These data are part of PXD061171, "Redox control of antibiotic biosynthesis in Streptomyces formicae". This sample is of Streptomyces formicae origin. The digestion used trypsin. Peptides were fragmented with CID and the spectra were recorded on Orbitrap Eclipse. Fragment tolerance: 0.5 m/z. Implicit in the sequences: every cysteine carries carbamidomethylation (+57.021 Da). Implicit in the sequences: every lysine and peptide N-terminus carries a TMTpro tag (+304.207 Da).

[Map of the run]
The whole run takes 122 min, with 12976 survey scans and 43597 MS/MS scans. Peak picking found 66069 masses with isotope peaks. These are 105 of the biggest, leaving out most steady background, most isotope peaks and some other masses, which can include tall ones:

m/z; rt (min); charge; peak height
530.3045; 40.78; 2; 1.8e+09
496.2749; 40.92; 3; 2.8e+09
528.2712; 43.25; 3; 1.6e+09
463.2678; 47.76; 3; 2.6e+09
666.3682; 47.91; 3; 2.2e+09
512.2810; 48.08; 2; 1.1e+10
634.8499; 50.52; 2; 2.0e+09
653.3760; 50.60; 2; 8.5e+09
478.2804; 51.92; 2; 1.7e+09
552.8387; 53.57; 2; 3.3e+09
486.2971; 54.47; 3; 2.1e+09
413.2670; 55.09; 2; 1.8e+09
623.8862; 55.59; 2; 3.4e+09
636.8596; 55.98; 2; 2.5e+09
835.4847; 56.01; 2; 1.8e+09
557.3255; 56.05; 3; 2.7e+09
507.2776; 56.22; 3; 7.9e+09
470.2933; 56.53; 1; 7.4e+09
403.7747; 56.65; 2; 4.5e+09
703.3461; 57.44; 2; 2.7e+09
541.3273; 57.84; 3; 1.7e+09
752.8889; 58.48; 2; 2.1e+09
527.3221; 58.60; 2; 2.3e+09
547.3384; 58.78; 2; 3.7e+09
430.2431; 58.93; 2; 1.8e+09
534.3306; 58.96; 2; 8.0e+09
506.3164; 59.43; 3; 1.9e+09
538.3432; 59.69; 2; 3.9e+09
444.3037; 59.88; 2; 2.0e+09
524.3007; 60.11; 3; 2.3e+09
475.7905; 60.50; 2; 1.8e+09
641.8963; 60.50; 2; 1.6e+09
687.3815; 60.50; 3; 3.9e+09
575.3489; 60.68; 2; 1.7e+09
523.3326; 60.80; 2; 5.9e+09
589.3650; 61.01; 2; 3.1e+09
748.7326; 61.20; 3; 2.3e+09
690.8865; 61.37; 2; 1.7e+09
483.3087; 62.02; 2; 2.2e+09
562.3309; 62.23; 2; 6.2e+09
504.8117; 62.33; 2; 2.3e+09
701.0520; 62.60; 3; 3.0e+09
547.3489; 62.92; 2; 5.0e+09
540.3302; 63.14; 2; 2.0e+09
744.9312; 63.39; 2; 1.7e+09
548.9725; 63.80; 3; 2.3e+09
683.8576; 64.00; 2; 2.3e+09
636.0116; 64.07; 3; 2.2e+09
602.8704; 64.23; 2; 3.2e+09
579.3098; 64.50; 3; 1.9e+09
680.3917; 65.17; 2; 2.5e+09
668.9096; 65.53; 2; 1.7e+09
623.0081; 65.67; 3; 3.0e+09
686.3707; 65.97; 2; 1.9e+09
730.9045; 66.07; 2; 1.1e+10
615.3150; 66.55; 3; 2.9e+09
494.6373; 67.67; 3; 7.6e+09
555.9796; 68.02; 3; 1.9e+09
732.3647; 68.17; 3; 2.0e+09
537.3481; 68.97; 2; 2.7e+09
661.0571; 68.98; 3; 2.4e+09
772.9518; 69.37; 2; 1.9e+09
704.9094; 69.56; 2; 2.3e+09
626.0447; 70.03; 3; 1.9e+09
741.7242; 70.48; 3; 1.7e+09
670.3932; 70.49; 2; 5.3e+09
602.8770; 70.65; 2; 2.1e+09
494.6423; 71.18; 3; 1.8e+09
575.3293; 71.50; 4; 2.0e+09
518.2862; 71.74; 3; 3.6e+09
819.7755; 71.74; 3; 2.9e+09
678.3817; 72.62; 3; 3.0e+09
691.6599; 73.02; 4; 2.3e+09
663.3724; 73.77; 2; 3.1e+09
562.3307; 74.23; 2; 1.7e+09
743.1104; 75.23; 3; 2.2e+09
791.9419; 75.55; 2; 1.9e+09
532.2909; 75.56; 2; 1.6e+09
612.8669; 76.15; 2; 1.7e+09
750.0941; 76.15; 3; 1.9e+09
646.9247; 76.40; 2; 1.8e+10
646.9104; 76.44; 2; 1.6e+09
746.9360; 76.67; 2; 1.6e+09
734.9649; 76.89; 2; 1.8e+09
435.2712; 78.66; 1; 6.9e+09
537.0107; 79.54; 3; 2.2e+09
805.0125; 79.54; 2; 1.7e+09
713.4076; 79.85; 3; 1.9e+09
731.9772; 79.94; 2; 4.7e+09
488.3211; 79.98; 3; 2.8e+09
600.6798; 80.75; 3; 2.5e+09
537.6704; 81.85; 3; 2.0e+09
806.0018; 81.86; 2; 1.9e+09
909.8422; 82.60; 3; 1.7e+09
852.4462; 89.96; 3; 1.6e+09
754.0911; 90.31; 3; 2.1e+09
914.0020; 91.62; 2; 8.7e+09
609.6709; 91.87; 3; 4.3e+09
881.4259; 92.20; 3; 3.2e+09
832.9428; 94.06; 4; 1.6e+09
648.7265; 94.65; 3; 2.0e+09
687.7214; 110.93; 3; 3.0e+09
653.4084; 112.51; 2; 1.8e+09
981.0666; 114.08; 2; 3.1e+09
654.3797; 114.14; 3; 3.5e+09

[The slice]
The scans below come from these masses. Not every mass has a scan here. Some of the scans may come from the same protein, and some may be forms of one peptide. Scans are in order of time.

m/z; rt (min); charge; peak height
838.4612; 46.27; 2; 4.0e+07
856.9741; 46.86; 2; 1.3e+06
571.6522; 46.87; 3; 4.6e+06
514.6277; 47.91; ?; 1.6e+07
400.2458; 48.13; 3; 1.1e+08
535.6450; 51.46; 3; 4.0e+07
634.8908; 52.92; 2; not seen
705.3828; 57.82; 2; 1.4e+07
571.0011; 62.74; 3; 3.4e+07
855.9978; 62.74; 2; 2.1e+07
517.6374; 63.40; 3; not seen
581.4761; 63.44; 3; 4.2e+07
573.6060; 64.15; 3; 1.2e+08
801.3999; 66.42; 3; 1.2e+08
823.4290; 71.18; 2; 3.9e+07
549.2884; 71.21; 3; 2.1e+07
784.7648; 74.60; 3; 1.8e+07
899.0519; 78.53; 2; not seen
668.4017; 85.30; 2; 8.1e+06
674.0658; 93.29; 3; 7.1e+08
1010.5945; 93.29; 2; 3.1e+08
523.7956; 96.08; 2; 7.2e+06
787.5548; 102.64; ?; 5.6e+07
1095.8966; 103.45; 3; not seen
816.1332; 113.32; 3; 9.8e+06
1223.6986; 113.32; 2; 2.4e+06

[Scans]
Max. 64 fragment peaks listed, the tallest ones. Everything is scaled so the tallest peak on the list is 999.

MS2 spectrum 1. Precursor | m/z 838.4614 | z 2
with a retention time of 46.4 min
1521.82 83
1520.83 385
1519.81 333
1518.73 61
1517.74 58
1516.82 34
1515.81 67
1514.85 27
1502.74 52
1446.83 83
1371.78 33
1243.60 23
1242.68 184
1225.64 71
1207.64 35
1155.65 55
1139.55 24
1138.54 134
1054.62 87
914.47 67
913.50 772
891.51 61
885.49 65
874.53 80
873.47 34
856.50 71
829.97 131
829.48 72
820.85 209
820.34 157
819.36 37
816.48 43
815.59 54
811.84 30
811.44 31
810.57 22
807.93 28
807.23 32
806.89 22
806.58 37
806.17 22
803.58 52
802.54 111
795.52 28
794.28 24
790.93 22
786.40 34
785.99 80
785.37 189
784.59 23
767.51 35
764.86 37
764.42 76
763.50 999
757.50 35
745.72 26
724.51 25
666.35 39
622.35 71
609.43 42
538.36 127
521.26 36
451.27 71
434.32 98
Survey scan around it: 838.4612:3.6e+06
Hits:
1) ESTYQPGASK (0.99)
Protein: Cytochrome (KY5_7053c, A0A291QK38)
Identified fragments: 434.32 is b_1; 451.27 is y_1; 521.26 is b_2; 538.36 is y_2; 609.43 is y_3; 622.35 is b_3; 666.35 is y_4; 757.50 is a_4; 763.50 is y_5; 764.42 is y_5 13C; 767.51 is b_4-H2O; 785.37 is b_4; 829.48 is p-H2O++; 873.47 is y_6-H2O; 874.53 is y_6-NH3; 885.49 is a_5; 891.51 is y_6; 913.50 is b_5; 914.47 is b_5 13C; 1054.62 is y_7; 1138.54 is b_8; 1139.55 is b_8 13C; 1155.65 is y_8; 1207.64 is b_9-H2O; 1242.68 is y_9; 1243.60 is y_9 13C

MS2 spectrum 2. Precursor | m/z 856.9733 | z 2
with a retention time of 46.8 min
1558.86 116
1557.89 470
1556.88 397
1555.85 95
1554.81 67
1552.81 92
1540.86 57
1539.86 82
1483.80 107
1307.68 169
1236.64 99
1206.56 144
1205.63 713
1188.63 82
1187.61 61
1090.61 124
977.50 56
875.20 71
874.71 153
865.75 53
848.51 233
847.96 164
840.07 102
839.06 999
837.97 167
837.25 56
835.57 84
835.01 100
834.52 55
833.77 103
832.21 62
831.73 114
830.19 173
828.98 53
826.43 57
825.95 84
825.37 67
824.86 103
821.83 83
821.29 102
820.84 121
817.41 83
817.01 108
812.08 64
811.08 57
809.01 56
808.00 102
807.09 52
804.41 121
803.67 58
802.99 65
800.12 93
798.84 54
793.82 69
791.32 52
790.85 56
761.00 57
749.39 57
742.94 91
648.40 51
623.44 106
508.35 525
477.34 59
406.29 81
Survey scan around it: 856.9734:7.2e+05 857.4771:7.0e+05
Hits:
1) TAGNTNNLN[Deamidated]GK (0.99)
Protein: Cytochrome (KY5_7053c, A0A291QK38)
Identified fragments: 406.29 is b_1; 477.34 is b_2; 508.35 is y_2; 623.44 is y_3; 648.40 is b_4; 749.39 is b_5; 847.96 is p-H2O++; 977.50 is b_7; 1090.61 is b_8; 1187.61 is b_9-H2O; 1188.63 is b_9-NH3; 1205.63 is b_9; 1206.56 is b_9 13C; 1236.64 is y_9; 1307.68 is y_10

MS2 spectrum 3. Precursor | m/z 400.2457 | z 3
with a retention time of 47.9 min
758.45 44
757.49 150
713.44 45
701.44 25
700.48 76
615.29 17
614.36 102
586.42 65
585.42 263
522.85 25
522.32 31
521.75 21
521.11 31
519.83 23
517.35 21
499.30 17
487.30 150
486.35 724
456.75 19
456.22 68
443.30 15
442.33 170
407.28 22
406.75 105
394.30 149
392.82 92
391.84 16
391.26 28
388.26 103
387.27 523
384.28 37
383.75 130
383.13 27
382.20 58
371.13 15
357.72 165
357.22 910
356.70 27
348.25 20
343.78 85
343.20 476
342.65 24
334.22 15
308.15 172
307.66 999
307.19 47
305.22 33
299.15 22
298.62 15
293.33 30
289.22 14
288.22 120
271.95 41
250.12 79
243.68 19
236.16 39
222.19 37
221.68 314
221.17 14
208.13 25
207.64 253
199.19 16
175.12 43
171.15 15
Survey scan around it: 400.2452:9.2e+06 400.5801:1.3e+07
Hits:
1) HGDVVVIR (0.99)
Protein: Dihydroxy-acid dehydratase (ilvD, A0A291QDH3)
Identified fragments: 175.12 is y_1; 221.68 is b_1++; 250.12 is b_2++; 288.22 is y_2; 293.33 is y_5++; 307.66 is b_3++; 357.22 is b_4++; 387.27 is y_3; 388.26 is y_3 13C; 394.30 is p-H2O+++; 406.75 is b_5++; 442.33 is b_1; 443.30 is b_1 13C; 486.35 is y_4; 487.30 is y_4 13C; 585.42 is y_5; 614.36 is b_3; 615.29 is b_3 13C; 700.48 is y_6; 701.44 is y_6 13C; 713.44 is b_4; 757.49 is y_7; 758.45 is y_7 13C

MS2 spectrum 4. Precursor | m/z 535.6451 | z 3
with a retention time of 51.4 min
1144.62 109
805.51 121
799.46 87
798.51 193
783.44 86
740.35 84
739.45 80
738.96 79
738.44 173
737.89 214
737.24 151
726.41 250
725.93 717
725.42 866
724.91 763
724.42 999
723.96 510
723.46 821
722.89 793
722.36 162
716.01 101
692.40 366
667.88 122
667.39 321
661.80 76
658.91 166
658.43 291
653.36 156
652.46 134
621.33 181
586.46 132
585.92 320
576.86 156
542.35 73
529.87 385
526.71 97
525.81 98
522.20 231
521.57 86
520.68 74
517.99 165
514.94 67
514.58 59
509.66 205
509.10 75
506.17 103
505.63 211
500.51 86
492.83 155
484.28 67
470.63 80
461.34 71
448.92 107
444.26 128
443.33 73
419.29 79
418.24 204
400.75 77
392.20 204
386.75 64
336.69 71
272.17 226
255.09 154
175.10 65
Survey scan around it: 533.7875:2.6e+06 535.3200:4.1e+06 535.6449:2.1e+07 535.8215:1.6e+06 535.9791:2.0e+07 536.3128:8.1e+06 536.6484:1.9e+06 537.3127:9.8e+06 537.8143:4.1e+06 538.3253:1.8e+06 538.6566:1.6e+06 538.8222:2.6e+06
Hits:
1) RPNQLAVSYPR (0.99)
Protein: TsaA-like domain-containing protein (KY5_7260, A0A291QL36)
Identified fragments: 175.10 is y_1; 255.09 is y_2-NH3; 272.17 is y_2; 336.69 is b_3++; 400.75 is b_4++; 418.24 is y_3-NH3; 419.29 is y_3-NH3 13C; 461.34 is b_1; 492.83 is b_6++; 522.20 is y_4; 529.87 is p-H2O+++; 542.35 is b_7++; 576.86 is b_8-H2O++; 585.92 is b_8++; 621.33 is y_5; 658.43 is b_9-H2O++; 667.39 is b_9++; 692.40 is y_6; 716.01 is b_10++; 783.44 is b_4-NH3; 805.51 is y_7; 1144.62 is y_10

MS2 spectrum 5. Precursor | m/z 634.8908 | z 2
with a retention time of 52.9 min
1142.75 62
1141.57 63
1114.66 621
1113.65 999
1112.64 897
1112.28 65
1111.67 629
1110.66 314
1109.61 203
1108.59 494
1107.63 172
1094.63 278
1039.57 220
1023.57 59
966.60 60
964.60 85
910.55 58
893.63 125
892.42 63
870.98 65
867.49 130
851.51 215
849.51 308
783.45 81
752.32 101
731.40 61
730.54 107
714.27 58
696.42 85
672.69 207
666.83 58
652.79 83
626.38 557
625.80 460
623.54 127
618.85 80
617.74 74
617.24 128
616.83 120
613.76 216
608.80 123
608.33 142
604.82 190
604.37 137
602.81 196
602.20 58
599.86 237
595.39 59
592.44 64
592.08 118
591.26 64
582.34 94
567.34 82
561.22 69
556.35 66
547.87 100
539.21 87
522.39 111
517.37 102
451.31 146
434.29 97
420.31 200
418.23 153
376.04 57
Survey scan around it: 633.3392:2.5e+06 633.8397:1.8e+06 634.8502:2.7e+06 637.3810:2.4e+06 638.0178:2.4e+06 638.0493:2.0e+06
Hits:
1) LVNVHVQR (0.95)
Protein: DNA-binding response regulator MtrA (mtrA, A0ABY3WS46)
Identified fragments: 418.23 is b_1; 517.37 is b_2; 539.21 is y_4; 625.80 is p-H2O++; 730.54 is b_4; 731.40 is b_4 13C; 752.32 is y_6; 849.51 is b_5-H2O; 851.51 is y_7; 867.49 is b_5; 966.60 is b_6; 1094.63 is b_7

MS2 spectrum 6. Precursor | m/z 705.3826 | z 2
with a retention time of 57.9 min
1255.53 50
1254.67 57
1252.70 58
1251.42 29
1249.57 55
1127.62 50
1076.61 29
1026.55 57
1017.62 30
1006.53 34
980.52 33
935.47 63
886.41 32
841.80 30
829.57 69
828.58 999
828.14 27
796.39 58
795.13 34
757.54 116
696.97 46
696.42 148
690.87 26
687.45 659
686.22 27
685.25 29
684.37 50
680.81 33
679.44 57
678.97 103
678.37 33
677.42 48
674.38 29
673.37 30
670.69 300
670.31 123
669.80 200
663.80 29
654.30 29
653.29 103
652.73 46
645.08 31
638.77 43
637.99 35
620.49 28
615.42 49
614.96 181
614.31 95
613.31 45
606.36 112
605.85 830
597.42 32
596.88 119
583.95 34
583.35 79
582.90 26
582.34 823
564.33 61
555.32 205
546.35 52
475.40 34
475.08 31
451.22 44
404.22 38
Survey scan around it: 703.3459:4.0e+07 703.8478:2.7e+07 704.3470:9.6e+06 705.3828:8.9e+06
Hits:
1) VAPNAAPTTTY (0.99)
Protein: Dihydroxy-acid dehydratase (ilvD, A0A291QDH3)
Identified fragments: 404.22 is b_1; 475.40 is b_2; 564.33 is y_5-H2O; 582.34 is y_5; 653.29 is y_6; 654.30 is y_6 13C; 696.42 is p-H2O++; 757.54 is b_5; 828.58 is b_6; 829.57 is b_6 13C; 935.47 is y_9; 1006.53 is y_10; 1026.55 is b_8; 1127.62 is b_9

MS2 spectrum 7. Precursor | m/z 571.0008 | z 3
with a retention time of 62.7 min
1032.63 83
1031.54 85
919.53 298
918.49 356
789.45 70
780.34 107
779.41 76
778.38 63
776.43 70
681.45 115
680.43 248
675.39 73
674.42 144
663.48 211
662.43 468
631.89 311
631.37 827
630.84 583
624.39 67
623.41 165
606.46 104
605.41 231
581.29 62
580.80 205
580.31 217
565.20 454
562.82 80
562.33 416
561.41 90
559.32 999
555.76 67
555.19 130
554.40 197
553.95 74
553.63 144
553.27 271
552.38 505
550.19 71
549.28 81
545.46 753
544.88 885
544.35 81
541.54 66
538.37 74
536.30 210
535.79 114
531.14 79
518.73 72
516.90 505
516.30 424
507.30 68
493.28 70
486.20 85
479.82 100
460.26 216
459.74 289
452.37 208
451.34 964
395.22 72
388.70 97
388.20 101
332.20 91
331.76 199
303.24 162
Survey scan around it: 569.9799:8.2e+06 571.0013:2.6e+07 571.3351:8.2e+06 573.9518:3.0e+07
Hits:
1) QQLDELGATK (0.99)
Protein: Nicotinate phosphoribosyltransferase (KY5_3057, A0A291Q9B2)
Identified fragments: 451.34 is y_1; 452.37 is y_1 13C; 459.74 is b_5++; 507.30 is b_6-H2O++; 516.30 is b_6++; 535.79 is b_7-H2O++; 544.35 is b_2-NH3; 544.88 is b_7++; 552.38 is y_2; 561.41 is b_2; 565.20 is p-H2O+++; 580.31 is b_8++; 605.41 is y_3-H2O; 606.46 is y_3-H2O 13C; 623.41 is y_3; 624.39 is y_3 13C; 630.84 is b_9++; 674.42 is b_3; 675.39 is b_3 13C; 680.43 is y_4; 681.45 is y_4 13C; 776.43 is y_5-NH3; 789.45 is b_4; 918.49 is b_5; 1031.54 is b_6

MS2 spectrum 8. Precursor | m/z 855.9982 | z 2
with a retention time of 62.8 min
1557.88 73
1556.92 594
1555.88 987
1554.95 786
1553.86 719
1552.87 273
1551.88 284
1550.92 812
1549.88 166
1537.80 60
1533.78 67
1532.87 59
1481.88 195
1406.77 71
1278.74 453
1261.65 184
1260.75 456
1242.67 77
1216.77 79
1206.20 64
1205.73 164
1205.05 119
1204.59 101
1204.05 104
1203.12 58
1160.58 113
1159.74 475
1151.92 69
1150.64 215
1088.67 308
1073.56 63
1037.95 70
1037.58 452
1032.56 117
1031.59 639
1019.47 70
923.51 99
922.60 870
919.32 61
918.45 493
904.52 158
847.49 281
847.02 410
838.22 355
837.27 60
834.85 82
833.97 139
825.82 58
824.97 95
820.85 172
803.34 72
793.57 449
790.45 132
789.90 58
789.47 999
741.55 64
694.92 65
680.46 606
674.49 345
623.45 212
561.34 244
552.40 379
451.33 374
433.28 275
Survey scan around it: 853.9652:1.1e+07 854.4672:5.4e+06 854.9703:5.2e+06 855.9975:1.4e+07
Same neutral mass as scan 7, at another charge and at about the same time. Recurring here: that scan's b_3, b_4, b_5, b_6, y_1, y_2, y_3 and y_4.
Hits:
1) QQLDELGATK (0.99)
Protein: Nicotinate phosphoribosyltransferase (KY5_3057, A0A291Q9B2)
Identified fragments: 433.28 is b_1; 451.33 is y_1; 552.40 is y_2; 561.34 is b_2; 623.45 is y_3; 674.49 is b_3; 680.46 is y_4; 789.47 is b_4; 793.57 is y_5; 847.02 is p-H2O++; 904.52 is y_6-H2O; 918.45 is b_5; 919.32 is b_5 13C; 922.60 is y_6; 923.51 is y_6 13C; 1019.47 is y_7-H2O; 1031.59 is b_6; 1032.56 is b_6 13C; 1037.58 is y_7; 1088.67 is b_7; 1150.64 is y_8; 1159.74 is b_8; 1160.58 is b_8 13C; 1242.67 is b_9-H2O; 1260.75 is b_9; 1261.65 is b_9 13C; 1278.74 is y_9

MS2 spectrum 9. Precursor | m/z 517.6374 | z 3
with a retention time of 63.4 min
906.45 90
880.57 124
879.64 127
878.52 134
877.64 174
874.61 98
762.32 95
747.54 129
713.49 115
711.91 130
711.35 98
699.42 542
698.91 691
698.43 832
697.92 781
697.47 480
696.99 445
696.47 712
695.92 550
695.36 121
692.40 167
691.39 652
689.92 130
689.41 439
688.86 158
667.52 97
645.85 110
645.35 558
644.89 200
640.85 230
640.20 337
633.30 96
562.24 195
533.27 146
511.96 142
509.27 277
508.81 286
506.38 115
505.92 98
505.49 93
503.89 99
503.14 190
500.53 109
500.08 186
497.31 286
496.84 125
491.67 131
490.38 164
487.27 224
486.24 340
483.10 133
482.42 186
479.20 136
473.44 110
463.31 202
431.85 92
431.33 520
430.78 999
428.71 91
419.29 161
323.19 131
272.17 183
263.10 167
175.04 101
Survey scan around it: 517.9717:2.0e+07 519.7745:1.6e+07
Hits:
1) SAVEAFRPLTR (0.90)
Protein: S-adenosyl-L-methionine-dependent methyltransferase (KY5_0224, A0A291Q0X5)
Identified fragments: 175.04 is y_1; 430.78 is y_7++; 463.31 is b_2; 486.24 is y_4; 533.27 is b_7++; 562.24 is b_3; 688.86 is b_10++; 691.39 is b_4; 692.40 is b_4 13C; 762.32 is b_5

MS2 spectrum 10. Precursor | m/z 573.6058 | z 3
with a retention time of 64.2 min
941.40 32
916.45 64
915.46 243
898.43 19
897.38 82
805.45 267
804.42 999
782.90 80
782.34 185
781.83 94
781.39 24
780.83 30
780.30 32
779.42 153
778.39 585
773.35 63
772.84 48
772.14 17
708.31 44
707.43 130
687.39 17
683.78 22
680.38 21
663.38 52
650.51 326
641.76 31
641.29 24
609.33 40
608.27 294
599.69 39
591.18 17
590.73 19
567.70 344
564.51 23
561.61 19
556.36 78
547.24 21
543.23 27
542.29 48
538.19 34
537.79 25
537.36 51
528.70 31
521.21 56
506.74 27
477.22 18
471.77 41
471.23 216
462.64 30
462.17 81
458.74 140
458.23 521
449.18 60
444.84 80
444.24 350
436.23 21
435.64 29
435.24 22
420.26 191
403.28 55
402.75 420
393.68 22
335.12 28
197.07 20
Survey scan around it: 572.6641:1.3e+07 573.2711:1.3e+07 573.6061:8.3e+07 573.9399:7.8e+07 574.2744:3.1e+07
Hits:
1) N[Deamidated]GWDHPVSWCR (0.99)
Protein: Cytochrome (KY5_7053c, A0A291QK38)
Identified fragments: 335.12 is y_2; 402.75 is y_6++; 420.26 is b_1; 458.23 is b_5++; 462.17 is y_7-H2O++; 471.23 is y_7++; 506.74 is b_6++; 521.21 is y_3; 528.70 is y_8++; 556.36 is b_7++; 567.70 is p-H2O+++; 608.27 is y_4; 609.33 is y_4 13C; 650.51 is y_10++; 663.38 is b_3; 707.43 is y_5; 708.31 is y_5 13C; 772.84 is b_10++; 778.39 is b_4; 779.42 is b_4 13C; 804.42 is y_6; 805.45 is y_6 13C; 897.38 is b_5-H2O; 915.46 is b_5; 916.45 is b_5 13C; 941.40 is y_7

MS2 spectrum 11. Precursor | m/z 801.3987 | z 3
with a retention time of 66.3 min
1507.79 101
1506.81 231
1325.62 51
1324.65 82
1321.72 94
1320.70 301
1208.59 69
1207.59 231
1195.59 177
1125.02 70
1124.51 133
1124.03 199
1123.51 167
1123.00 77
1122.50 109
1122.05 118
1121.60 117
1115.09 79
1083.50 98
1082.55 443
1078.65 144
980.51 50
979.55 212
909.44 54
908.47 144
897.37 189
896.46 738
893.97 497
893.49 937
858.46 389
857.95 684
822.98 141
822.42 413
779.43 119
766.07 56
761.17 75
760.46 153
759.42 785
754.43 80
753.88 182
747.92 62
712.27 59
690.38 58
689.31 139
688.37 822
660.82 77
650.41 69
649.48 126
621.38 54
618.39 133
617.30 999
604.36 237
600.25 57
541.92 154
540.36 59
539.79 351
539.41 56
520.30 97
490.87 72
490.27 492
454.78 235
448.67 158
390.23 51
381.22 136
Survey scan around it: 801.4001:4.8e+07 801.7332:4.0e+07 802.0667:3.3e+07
Hits:
1) SGATSAEAVELWHAAPGCQR (0.99)
Protein: Dihydroxy-acid dehydratase (ilvD, A0A291QDH3)
Identified fragments: 390.23 is b_6++; 448.67 is y_8++; 454.78 is b_7++; 490.27 is b_8++; 520.30 is y_4 or b_3; 539.79 is b_9++; 541.92 is y_9++ or y_14+++; 600.25 is y_5-NH3; 604.36 is b_10++; 617.30 is y_5; 618.39 is y_5 13C; 621.38 is b_4; 660.82 is b_11++; 688.37 is y_6; 689.31 is y_6 13C; 712.27 is y_12++; 747.92 is y_13++; 753.88 is b_12++; 759.42 is y_7; 760.46 is y_7 13C; 779.43 is b_6; 822.42 is b_13++; 857.95 is b_14++; 893.49 is b_15++; 896.46 is y_8; 897.37 is y_8 13C; 908.47 is b_7; 909.44 is b_7 13C; 979.55 is b_8; 980.51 is b_8 13C; 1078.65 is b_9; 1082.55 is y_9; 1083.50 is y_9 13C; 1195.59 is y_10; 1207.59 is b_10; 1208.59 is b_10 13C; 1320.70 is b_11; 1321.72 is b_11 13C; 1324.65 is y_11; 1325.62 is y_11 13C; 1506.81 is b_12; 1507.79 is b_12 13C

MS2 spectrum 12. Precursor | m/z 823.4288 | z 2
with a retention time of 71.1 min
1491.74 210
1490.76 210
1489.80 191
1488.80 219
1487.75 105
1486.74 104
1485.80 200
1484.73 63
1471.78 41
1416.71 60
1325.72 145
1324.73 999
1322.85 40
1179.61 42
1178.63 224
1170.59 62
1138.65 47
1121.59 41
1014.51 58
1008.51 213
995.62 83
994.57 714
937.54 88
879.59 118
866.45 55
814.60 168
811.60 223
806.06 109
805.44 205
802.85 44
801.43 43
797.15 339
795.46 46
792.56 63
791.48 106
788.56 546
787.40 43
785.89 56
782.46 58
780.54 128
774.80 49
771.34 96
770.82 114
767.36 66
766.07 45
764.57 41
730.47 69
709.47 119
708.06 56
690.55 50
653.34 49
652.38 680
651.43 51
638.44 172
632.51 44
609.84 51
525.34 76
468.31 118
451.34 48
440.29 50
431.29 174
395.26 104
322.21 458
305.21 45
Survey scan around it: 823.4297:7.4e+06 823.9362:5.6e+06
Hits:
1) YGIAAVDGSADFR (0.99)
Protein: Arginase (KY5_6832, A0A291QJ67)
Identified fragments: 305.21 is y_2-NH3; 322.21 is y_2; 440.29 is a_1; 468.31 is b_1; 525.34 is b_2; 638.44 is b_3; 652.38 is y_6; 653.34 is y_6 13C; 709.47 is b_4; 767.36 is y_7; 780.54 is b_5; 814.60 is p-H2O++; 866.45 is y_8; 879.59 is b_6; 937.54 is y_9; 994.57 is b_7; 995.62 is b_7 13C; 1008.51 is y_10; 1121.59 is y_11; 1138.65 is b_9; 1178.63 is y_12; 1179.61 is y_12 13C; 1324.73 is b_11; 1325.72 is b_11 13C; 1471.78 is b_12

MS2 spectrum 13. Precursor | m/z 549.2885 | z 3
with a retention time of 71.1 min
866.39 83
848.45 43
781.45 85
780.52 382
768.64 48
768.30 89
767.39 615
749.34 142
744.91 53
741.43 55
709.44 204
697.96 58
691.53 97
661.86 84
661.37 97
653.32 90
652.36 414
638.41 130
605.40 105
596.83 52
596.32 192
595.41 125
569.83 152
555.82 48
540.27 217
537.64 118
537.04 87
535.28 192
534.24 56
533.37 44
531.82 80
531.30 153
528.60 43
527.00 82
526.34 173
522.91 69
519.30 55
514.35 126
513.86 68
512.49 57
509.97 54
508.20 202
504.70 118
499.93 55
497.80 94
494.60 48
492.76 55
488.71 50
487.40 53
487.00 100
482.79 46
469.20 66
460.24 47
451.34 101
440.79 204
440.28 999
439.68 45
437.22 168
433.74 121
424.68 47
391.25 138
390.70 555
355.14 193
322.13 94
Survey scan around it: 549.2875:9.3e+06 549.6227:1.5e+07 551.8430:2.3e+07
Same neutral mass as scan 12, at another charge and at about the same time. Shared peaks include that scan's b_3, b_4, b_5, y_2, y_6, y_7 and y_8.
Hits:
1) YGIAAVDGSADFR (0.99)
Protein: Arginase (KY5_6832, A0A291QJ67)
Identified fragments: 322.13 is y_2; 433.74 is y_8++; 437.22 is y_3; 440.28 is a_1 or b_6++; 469.20 is y_9++; 497.80 is b_7++; 504.70 is y_10++; 508.20 is y_4; 526.34 is b_8++; 569.83 is b_9++; 595.41 is y_5; 596.32 is b_10-H2O++; 605.40 is b_10++; 638.41 is b_3; 652.36 is y_6; 653.32 is y_6 13C; 709.44 is b_4; 767.39 is y_7; 768.30 is y_7 13C; 780.52 is b_5; 781.45 is b_5 13C; 848.45 is y_8-H2O; 866.39 is y_8

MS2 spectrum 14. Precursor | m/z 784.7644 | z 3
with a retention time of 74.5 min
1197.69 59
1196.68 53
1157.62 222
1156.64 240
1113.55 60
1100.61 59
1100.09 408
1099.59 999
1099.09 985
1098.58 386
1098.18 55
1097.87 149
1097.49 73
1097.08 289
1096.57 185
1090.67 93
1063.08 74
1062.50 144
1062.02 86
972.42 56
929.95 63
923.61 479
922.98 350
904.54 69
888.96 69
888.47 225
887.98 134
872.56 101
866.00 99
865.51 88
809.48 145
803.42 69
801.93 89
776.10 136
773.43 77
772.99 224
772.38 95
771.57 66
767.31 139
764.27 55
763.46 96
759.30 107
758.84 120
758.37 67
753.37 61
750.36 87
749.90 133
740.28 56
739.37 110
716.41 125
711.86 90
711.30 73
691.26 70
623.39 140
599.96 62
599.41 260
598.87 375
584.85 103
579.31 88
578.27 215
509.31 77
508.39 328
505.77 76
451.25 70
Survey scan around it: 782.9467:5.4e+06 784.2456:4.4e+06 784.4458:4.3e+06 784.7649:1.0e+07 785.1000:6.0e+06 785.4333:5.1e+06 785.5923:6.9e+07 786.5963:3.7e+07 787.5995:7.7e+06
Hits:
1) SADKWPSYWDGK (0.99)
Protein: Cytochrome (KY5_7053c, A0A291QK38)
Identified fragments: 451.25 is y_1; 508.39 is y_2; 509.31 is y_2 13C; 578.27 is b_3; 579.31 is b_3 13C; 598.87 is b_5++; 623.39 is y_3; 763.46 is b_8-H2O++; 772.38 is b_8++; 809.48 is y_4; 865.51 is b_9++; 888.47 is y_9++; 922.98 is b_10++; 1156.64 is y_7; 1157.62 is y_7 13C; 1196.68 is b_5

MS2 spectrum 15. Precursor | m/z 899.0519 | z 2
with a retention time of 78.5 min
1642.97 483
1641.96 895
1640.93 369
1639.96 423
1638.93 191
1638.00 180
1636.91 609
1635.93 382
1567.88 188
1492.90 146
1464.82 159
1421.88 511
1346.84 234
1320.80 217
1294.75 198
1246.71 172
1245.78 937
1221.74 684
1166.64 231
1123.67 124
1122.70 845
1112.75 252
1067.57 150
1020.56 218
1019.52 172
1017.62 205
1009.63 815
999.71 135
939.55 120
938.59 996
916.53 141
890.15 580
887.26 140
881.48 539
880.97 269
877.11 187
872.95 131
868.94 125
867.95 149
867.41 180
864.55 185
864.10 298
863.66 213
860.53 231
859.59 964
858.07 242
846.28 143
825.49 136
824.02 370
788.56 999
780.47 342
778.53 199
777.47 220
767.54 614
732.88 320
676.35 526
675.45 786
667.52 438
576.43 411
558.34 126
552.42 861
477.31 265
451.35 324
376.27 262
Hits:
1) ATVVLAGTLDTK (0.99)
Protein: Transcriptional regulator (KY5_0242c, A0A291Q0J4)
Identified fragments: 376.27 is b_1; 451.35 is y_1; 477.31 is b_2; 552.42 is y_2; 558.34 is b_3-H2O; 576.43 is b_3; 667.52 is y_3; 675.45 is b_4; 780.47 is y_4; 788.56 is b_5; 859.59 is b_6; 860.53 is b_6 13C; 881.48 is y_5; 890.15 is p-H2O++; 916.53 is b_7; 938.59 is y_6; 939.55 is y_6 13C; 999.71 is b_8-H2O; 1009.63 is y_7; 1017.62 is b_8; 1112.75 is b_9-H2O; 1122.70 is y_8; 1123.67 is y_8 13C; 1221.74 is y_9; 1245.78 is b_10; 1246.71 is b_10 13C; 1320.80 is y_10; 1346.84 is b_11; 1421.88 is y_11

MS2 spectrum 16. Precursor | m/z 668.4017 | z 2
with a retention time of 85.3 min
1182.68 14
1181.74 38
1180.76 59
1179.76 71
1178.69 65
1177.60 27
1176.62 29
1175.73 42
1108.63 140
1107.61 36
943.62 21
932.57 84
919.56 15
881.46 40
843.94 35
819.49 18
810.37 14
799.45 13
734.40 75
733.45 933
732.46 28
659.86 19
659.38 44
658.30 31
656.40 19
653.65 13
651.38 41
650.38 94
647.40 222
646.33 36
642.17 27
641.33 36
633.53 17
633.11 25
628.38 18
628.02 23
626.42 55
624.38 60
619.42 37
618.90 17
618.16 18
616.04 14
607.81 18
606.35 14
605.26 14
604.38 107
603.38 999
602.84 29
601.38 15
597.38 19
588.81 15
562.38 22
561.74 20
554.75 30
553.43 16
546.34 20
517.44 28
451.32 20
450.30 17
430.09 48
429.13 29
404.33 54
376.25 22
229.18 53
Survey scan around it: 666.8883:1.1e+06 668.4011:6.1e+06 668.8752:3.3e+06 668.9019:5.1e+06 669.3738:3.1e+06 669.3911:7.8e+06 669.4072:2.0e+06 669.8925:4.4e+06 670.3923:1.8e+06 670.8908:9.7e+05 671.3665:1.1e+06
Hits:
1) VLTDPLFAR (0.90)
Protein: Outer membrane protein romA (KY5_6870c, A0A291QJZ2)
Identified fragments: 229.18 is y_2-NH3; 404.33 is b_1; 517.44 is b_2; 603.38 is y_5; 604.38 is y_5 13C; 659.38 is p-H2O++; 733.45 is b_4; 734.40 is b_4 13C; 932.57 is y_8; 943.62 is b_6

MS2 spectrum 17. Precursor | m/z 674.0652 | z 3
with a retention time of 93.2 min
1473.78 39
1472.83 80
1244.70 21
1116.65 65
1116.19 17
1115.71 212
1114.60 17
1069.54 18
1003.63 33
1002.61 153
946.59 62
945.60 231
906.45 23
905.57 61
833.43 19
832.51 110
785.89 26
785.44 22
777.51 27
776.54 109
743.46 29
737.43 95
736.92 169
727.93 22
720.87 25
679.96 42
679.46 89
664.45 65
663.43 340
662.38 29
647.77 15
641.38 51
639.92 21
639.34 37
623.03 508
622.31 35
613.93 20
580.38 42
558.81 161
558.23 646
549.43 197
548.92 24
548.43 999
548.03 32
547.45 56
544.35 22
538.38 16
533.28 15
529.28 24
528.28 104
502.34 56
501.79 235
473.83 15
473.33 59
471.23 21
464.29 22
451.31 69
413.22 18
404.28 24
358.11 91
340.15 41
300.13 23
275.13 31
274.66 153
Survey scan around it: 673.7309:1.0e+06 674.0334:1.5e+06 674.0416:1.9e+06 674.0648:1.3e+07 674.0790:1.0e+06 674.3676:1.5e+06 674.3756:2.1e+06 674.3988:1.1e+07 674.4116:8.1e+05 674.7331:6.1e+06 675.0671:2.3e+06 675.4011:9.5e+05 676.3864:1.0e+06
Hits:
1) VEEGLLGIELDPK (0.99)
Protein: Cytochrome (KY5_7053c, A0A291QK38)
Identified fragments: 274.66 is y_2++; 404.28 is b_1; 451.31 is y_1; 464.29 is b_6-H2O++; 473.33 is b_6++; 501.79 is b_7++; 533.28 is b_2; 548.43 is y_2; 558.23 is b_8++; 613.93 is b_9-H2O++; 623.03 is b_9++; 662.38 is b_3; 663.43 is y_3; 664.45 is y_3 13C; 679.46 is b_10++; 727.93 is b_11-H2O++; 736.92 is b_11++; 776.54 is y_4; 777.51 is y_4 13C; 785.44 is b_12++; 832.51 is b_5; 833.43 is b_5 13C; 905.57 is y_5; 906.45 is y_5 13C; 945.60 is b_6; 946.59 is b_6 13C; 1002.61 is b_7; 1003.63 is b_7 13C; 1115.71 is b_8; 1244.70 is b_9; 1472.83 is b_11; 1473.78 is b_11 13C

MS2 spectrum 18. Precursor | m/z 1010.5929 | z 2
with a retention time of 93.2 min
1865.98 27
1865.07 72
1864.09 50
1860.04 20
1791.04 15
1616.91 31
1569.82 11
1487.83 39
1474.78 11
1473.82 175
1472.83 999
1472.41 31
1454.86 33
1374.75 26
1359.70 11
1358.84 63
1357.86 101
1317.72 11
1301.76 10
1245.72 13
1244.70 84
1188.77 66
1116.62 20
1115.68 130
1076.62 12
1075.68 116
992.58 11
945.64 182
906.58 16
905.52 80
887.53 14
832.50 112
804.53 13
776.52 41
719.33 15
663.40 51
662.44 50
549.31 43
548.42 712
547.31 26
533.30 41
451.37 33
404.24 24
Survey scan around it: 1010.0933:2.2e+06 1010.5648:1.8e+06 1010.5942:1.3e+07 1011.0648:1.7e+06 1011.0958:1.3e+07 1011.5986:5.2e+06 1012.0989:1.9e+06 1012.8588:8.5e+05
Same neutral mass as scan 17, at another charge and at about the same time. Shared peaks include scan 17's b_8, b_9, b_11, y_1, y_2, y_3, y_4 and y_5.
Hits:
1) VEEGLLGIELDPK (0.99)
Protein: Cytochrome (KY5_7053c, A0A291QK38)
Identified fragments: 404.24 is b_1; 451.37 is y_1; 533.30 is b_2; 548.42 is y_2; 549.31 is y_2 13C; 662.44 is b_3; 663.40 is y_3; 776.52 is y_4; 804.53 is a_5; 832.50 is b_5; 887.53 is y_5-H2O; 905.52 is y_5; 906.58 is y_5 13C; 945.64 is b_6; 1075.68 is y_7; 1076.62 is y_7 13C; 1115.68 is b_8; 1116.62 is b_8 13C; 1188.77 is y_8; 1244.70 is b_9; 1245.72 is b_9 13C; 1357.86 is b_10; 1454.86 is b_11-H2O; 1472.83 is b_11; 1473.82 is b_11 13C; 1487.83 is y_11; 1569.82 is b_12; 1616.91 is y_12

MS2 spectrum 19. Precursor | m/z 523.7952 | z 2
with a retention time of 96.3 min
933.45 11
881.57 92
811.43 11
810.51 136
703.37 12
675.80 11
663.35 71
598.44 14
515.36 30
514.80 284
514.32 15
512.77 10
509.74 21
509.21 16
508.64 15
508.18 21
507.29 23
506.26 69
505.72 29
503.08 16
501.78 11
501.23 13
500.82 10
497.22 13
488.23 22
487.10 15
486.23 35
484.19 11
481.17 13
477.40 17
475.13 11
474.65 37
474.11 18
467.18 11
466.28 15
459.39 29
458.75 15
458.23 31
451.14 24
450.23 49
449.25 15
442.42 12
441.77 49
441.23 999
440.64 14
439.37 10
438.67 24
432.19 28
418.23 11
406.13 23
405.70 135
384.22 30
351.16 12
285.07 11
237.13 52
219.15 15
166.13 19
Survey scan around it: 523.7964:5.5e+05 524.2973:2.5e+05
Hits:
1) SLTGFAF (0.95)
Protein: Salicylate hydroxylase (KY5_7511, A0A291QLF0)
Identified fragments: 237.13 is y_2; 384.22 is y_3; 441.23 is y_4; 514.80 is p-H2O++; 663.35 is b_4; 810.51 is b_5; 811.43 is b_5 13C; 881.57 is b_6

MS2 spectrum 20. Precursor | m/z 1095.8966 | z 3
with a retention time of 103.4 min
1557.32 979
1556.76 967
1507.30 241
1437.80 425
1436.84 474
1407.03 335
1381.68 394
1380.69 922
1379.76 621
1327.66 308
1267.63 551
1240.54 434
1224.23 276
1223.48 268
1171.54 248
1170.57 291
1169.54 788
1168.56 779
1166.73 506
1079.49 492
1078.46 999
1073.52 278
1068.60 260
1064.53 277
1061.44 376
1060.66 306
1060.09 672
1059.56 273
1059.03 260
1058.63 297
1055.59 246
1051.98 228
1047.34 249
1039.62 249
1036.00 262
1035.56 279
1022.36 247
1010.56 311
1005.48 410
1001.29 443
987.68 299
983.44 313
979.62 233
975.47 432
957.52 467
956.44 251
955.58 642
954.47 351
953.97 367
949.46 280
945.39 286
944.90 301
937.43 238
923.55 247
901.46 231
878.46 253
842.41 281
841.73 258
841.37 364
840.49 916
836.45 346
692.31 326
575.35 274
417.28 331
Hits:
1) DAFQAQVDSLGPGTTLLVDTYDVTEAVR (0.90)
Protein: Nicotinate phosphoribosyltransferase (KY5_3057, A0A291Q9B2)
Identified fragments: 575.35 is y_5; 954.47 is y_18++; 1001.29 is b_17-H2O++; 1035.56 is y_9-H2O; 1064.53 is b_7; 1168.56 is y_10; 1267.63 is y_11; 1379.76 is b_10; 1380.69 is y_12; 1381.68 is y_12 13C; 1407.03 is b_24++; 1436.84 is b_11; 1437.80 is b_11 13C; 1556.76 is b_27++

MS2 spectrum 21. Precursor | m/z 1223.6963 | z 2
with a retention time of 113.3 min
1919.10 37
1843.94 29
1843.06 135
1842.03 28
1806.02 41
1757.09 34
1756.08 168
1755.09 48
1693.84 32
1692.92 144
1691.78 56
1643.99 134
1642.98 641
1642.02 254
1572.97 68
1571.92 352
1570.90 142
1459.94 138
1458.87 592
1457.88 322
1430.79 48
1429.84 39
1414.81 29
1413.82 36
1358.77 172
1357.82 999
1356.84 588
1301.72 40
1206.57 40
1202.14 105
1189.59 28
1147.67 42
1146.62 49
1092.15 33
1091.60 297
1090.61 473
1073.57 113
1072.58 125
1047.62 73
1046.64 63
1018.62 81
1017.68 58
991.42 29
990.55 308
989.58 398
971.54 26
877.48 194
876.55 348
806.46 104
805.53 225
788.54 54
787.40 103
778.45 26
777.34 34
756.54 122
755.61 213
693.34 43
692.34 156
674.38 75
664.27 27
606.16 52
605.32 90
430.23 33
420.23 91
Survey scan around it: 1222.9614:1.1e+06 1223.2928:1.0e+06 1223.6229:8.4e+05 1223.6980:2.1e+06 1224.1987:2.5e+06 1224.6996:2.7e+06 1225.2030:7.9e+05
Hits:
1) DGQSIALTPLEFDLLVALAR (0.99)
Protein: DNA-binding response regulator MtrA (mtrA, A0ABY3WS46)
Identified fragments: 420.23 is b_1; 430.23 is y_4; 605.32 is b_3; 664.27 is a_4; 674.38 is b_4-H2O; 692.34 is b_4; 693.34 is b_4 13C; 755.61 is y_7; 756.54 is y_7 13C; 787.40 is b_5-H2O; 805.53 is b_5; 806.46 is b_5 13C; 876.55 is b_6; 877.48 is b_6 13C; 971.54 is b_7-H2O; 989.58 is b_7; 990.55 is b_7 13C; 1017.68 is y_9; 1072.58 is b_8-H2O; 1090.61 is b_8; 1091.60 is b_8 13C; 1146.62 is y_10; 1147.67 is y_10 13C; 1356.84 is y_12; 1429.84 is b_11; 1457.88 is y_13; 1570.90 is y_14; 1642.02 is y_15; 1691.78 is b_13; 1755.09 is y_16; 1842.03 is y_17

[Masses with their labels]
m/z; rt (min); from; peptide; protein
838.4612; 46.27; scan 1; ESTYQPGASK; Cytochrome (A0A291QK38)
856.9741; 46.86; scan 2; TAGNTNNLN[Deamidated]GK; Cytochrome (A0A291QK38)
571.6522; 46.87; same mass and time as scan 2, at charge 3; TAGNTNNLN[Deamidated]GK; Cytochrome (A0A291QK38)
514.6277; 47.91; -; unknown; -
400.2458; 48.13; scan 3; HGDVVVIR; ilvD
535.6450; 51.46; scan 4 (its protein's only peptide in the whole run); RPNQLAVSYPR; TsaA-like domain-containing protein (A0A291QL36) (rests on one peptide)
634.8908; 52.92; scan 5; LVNVHVQR; mtrA
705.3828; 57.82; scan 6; VAPNAAPTTTY; ilvD
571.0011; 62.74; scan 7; QQLDELGATK; Nicotinate phosphoribosyltransferase (A0A291Q9B2)
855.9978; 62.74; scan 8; QQLDELGATK; Nicotinate phosphoribosyltransferase (A0A291Q9B2)
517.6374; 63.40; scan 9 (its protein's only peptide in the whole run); SAVEAFRPLTR; S-adenosyl-L-methionine-dependent methyltransferase (A0A291Q0X5) (rests on one peptide)
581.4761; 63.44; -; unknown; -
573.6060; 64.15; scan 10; N[Deamidated]GWDHPVSWCR; Cytochrome (A0A291QK38)
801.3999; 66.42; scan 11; SGATSAEAVELWHAAPGCQR; ilvD
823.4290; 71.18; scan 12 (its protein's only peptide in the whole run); YGIAAVDGSADFR; Arginase (A0A291QJ67) (rests on one peptide)
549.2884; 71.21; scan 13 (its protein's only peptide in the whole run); YGIAAVDGSADFR; Arginase (A0A291QJ67) (rests on one peptide)
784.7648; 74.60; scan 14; SADKWPSYWDGK; Cytochrome (A0A291QK38)
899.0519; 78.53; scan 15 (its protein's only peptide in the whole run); ATVVLAGTLDTK; Transcriptional regulator (A0A291Q0J4) (rests on one peptide)
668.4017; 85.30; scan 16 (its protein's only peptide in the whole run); VLTDPLFAR; Outer membrane protein romA (A0A291QJZ2) (rests on one peptide)
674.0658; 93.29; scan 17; VEEGLLGIELDPK; Cytochrome (A0A291QK38)
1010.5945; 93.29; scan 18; VEEGLLGIELDPK; Cytochrome (A0A291QK38)
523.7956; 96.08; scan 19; SLTGFAF; Salicylate hydroxylase (A0A291QLF0)
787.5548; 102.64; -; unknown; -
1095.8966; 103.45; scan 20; DAFQAQVDSLGPGTTLLVDTYDVTEAVR; Nicotinate phosphoribosyltransferase (A0A291Q9B2)
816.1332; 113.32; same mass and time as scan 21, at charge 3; DGQSIALTPLEFDLLVALAR; mtrA
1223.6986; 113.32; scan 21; DGQSIALTPLEFDLLVALAR; mtrA

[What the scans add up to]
- Scans 1, 2, 10, 14, 17 and 18: 5 peptides of Cytochrome (KY5_7053c, A0A291QK38). These scans cover residues 180-200, 343-355, 464-474 and 670-681 of its 781 residues.
- Scans 3, 6 and 11: 3 peptides of Dihydroxy-acid dehydratase (ilvD, A0A291QDH3). These scans cover residues 316-326, 373-392 and 478-485 of its 617 residues.
- Scans 5 and 21: 2 peptides of DNA-binding response regulator MtrA (mtrA, A0ABY3WS46). These scans cover residues 149-168 and 194-201 of its 229 residues.
- Scans 7, 8 and 20: 2 peptides of Nicotinate phosphoribosyltransferase (KY5_3057, A0A291Q9B2). These scans cover residues 227-254 and 283-292 of its 449 residues.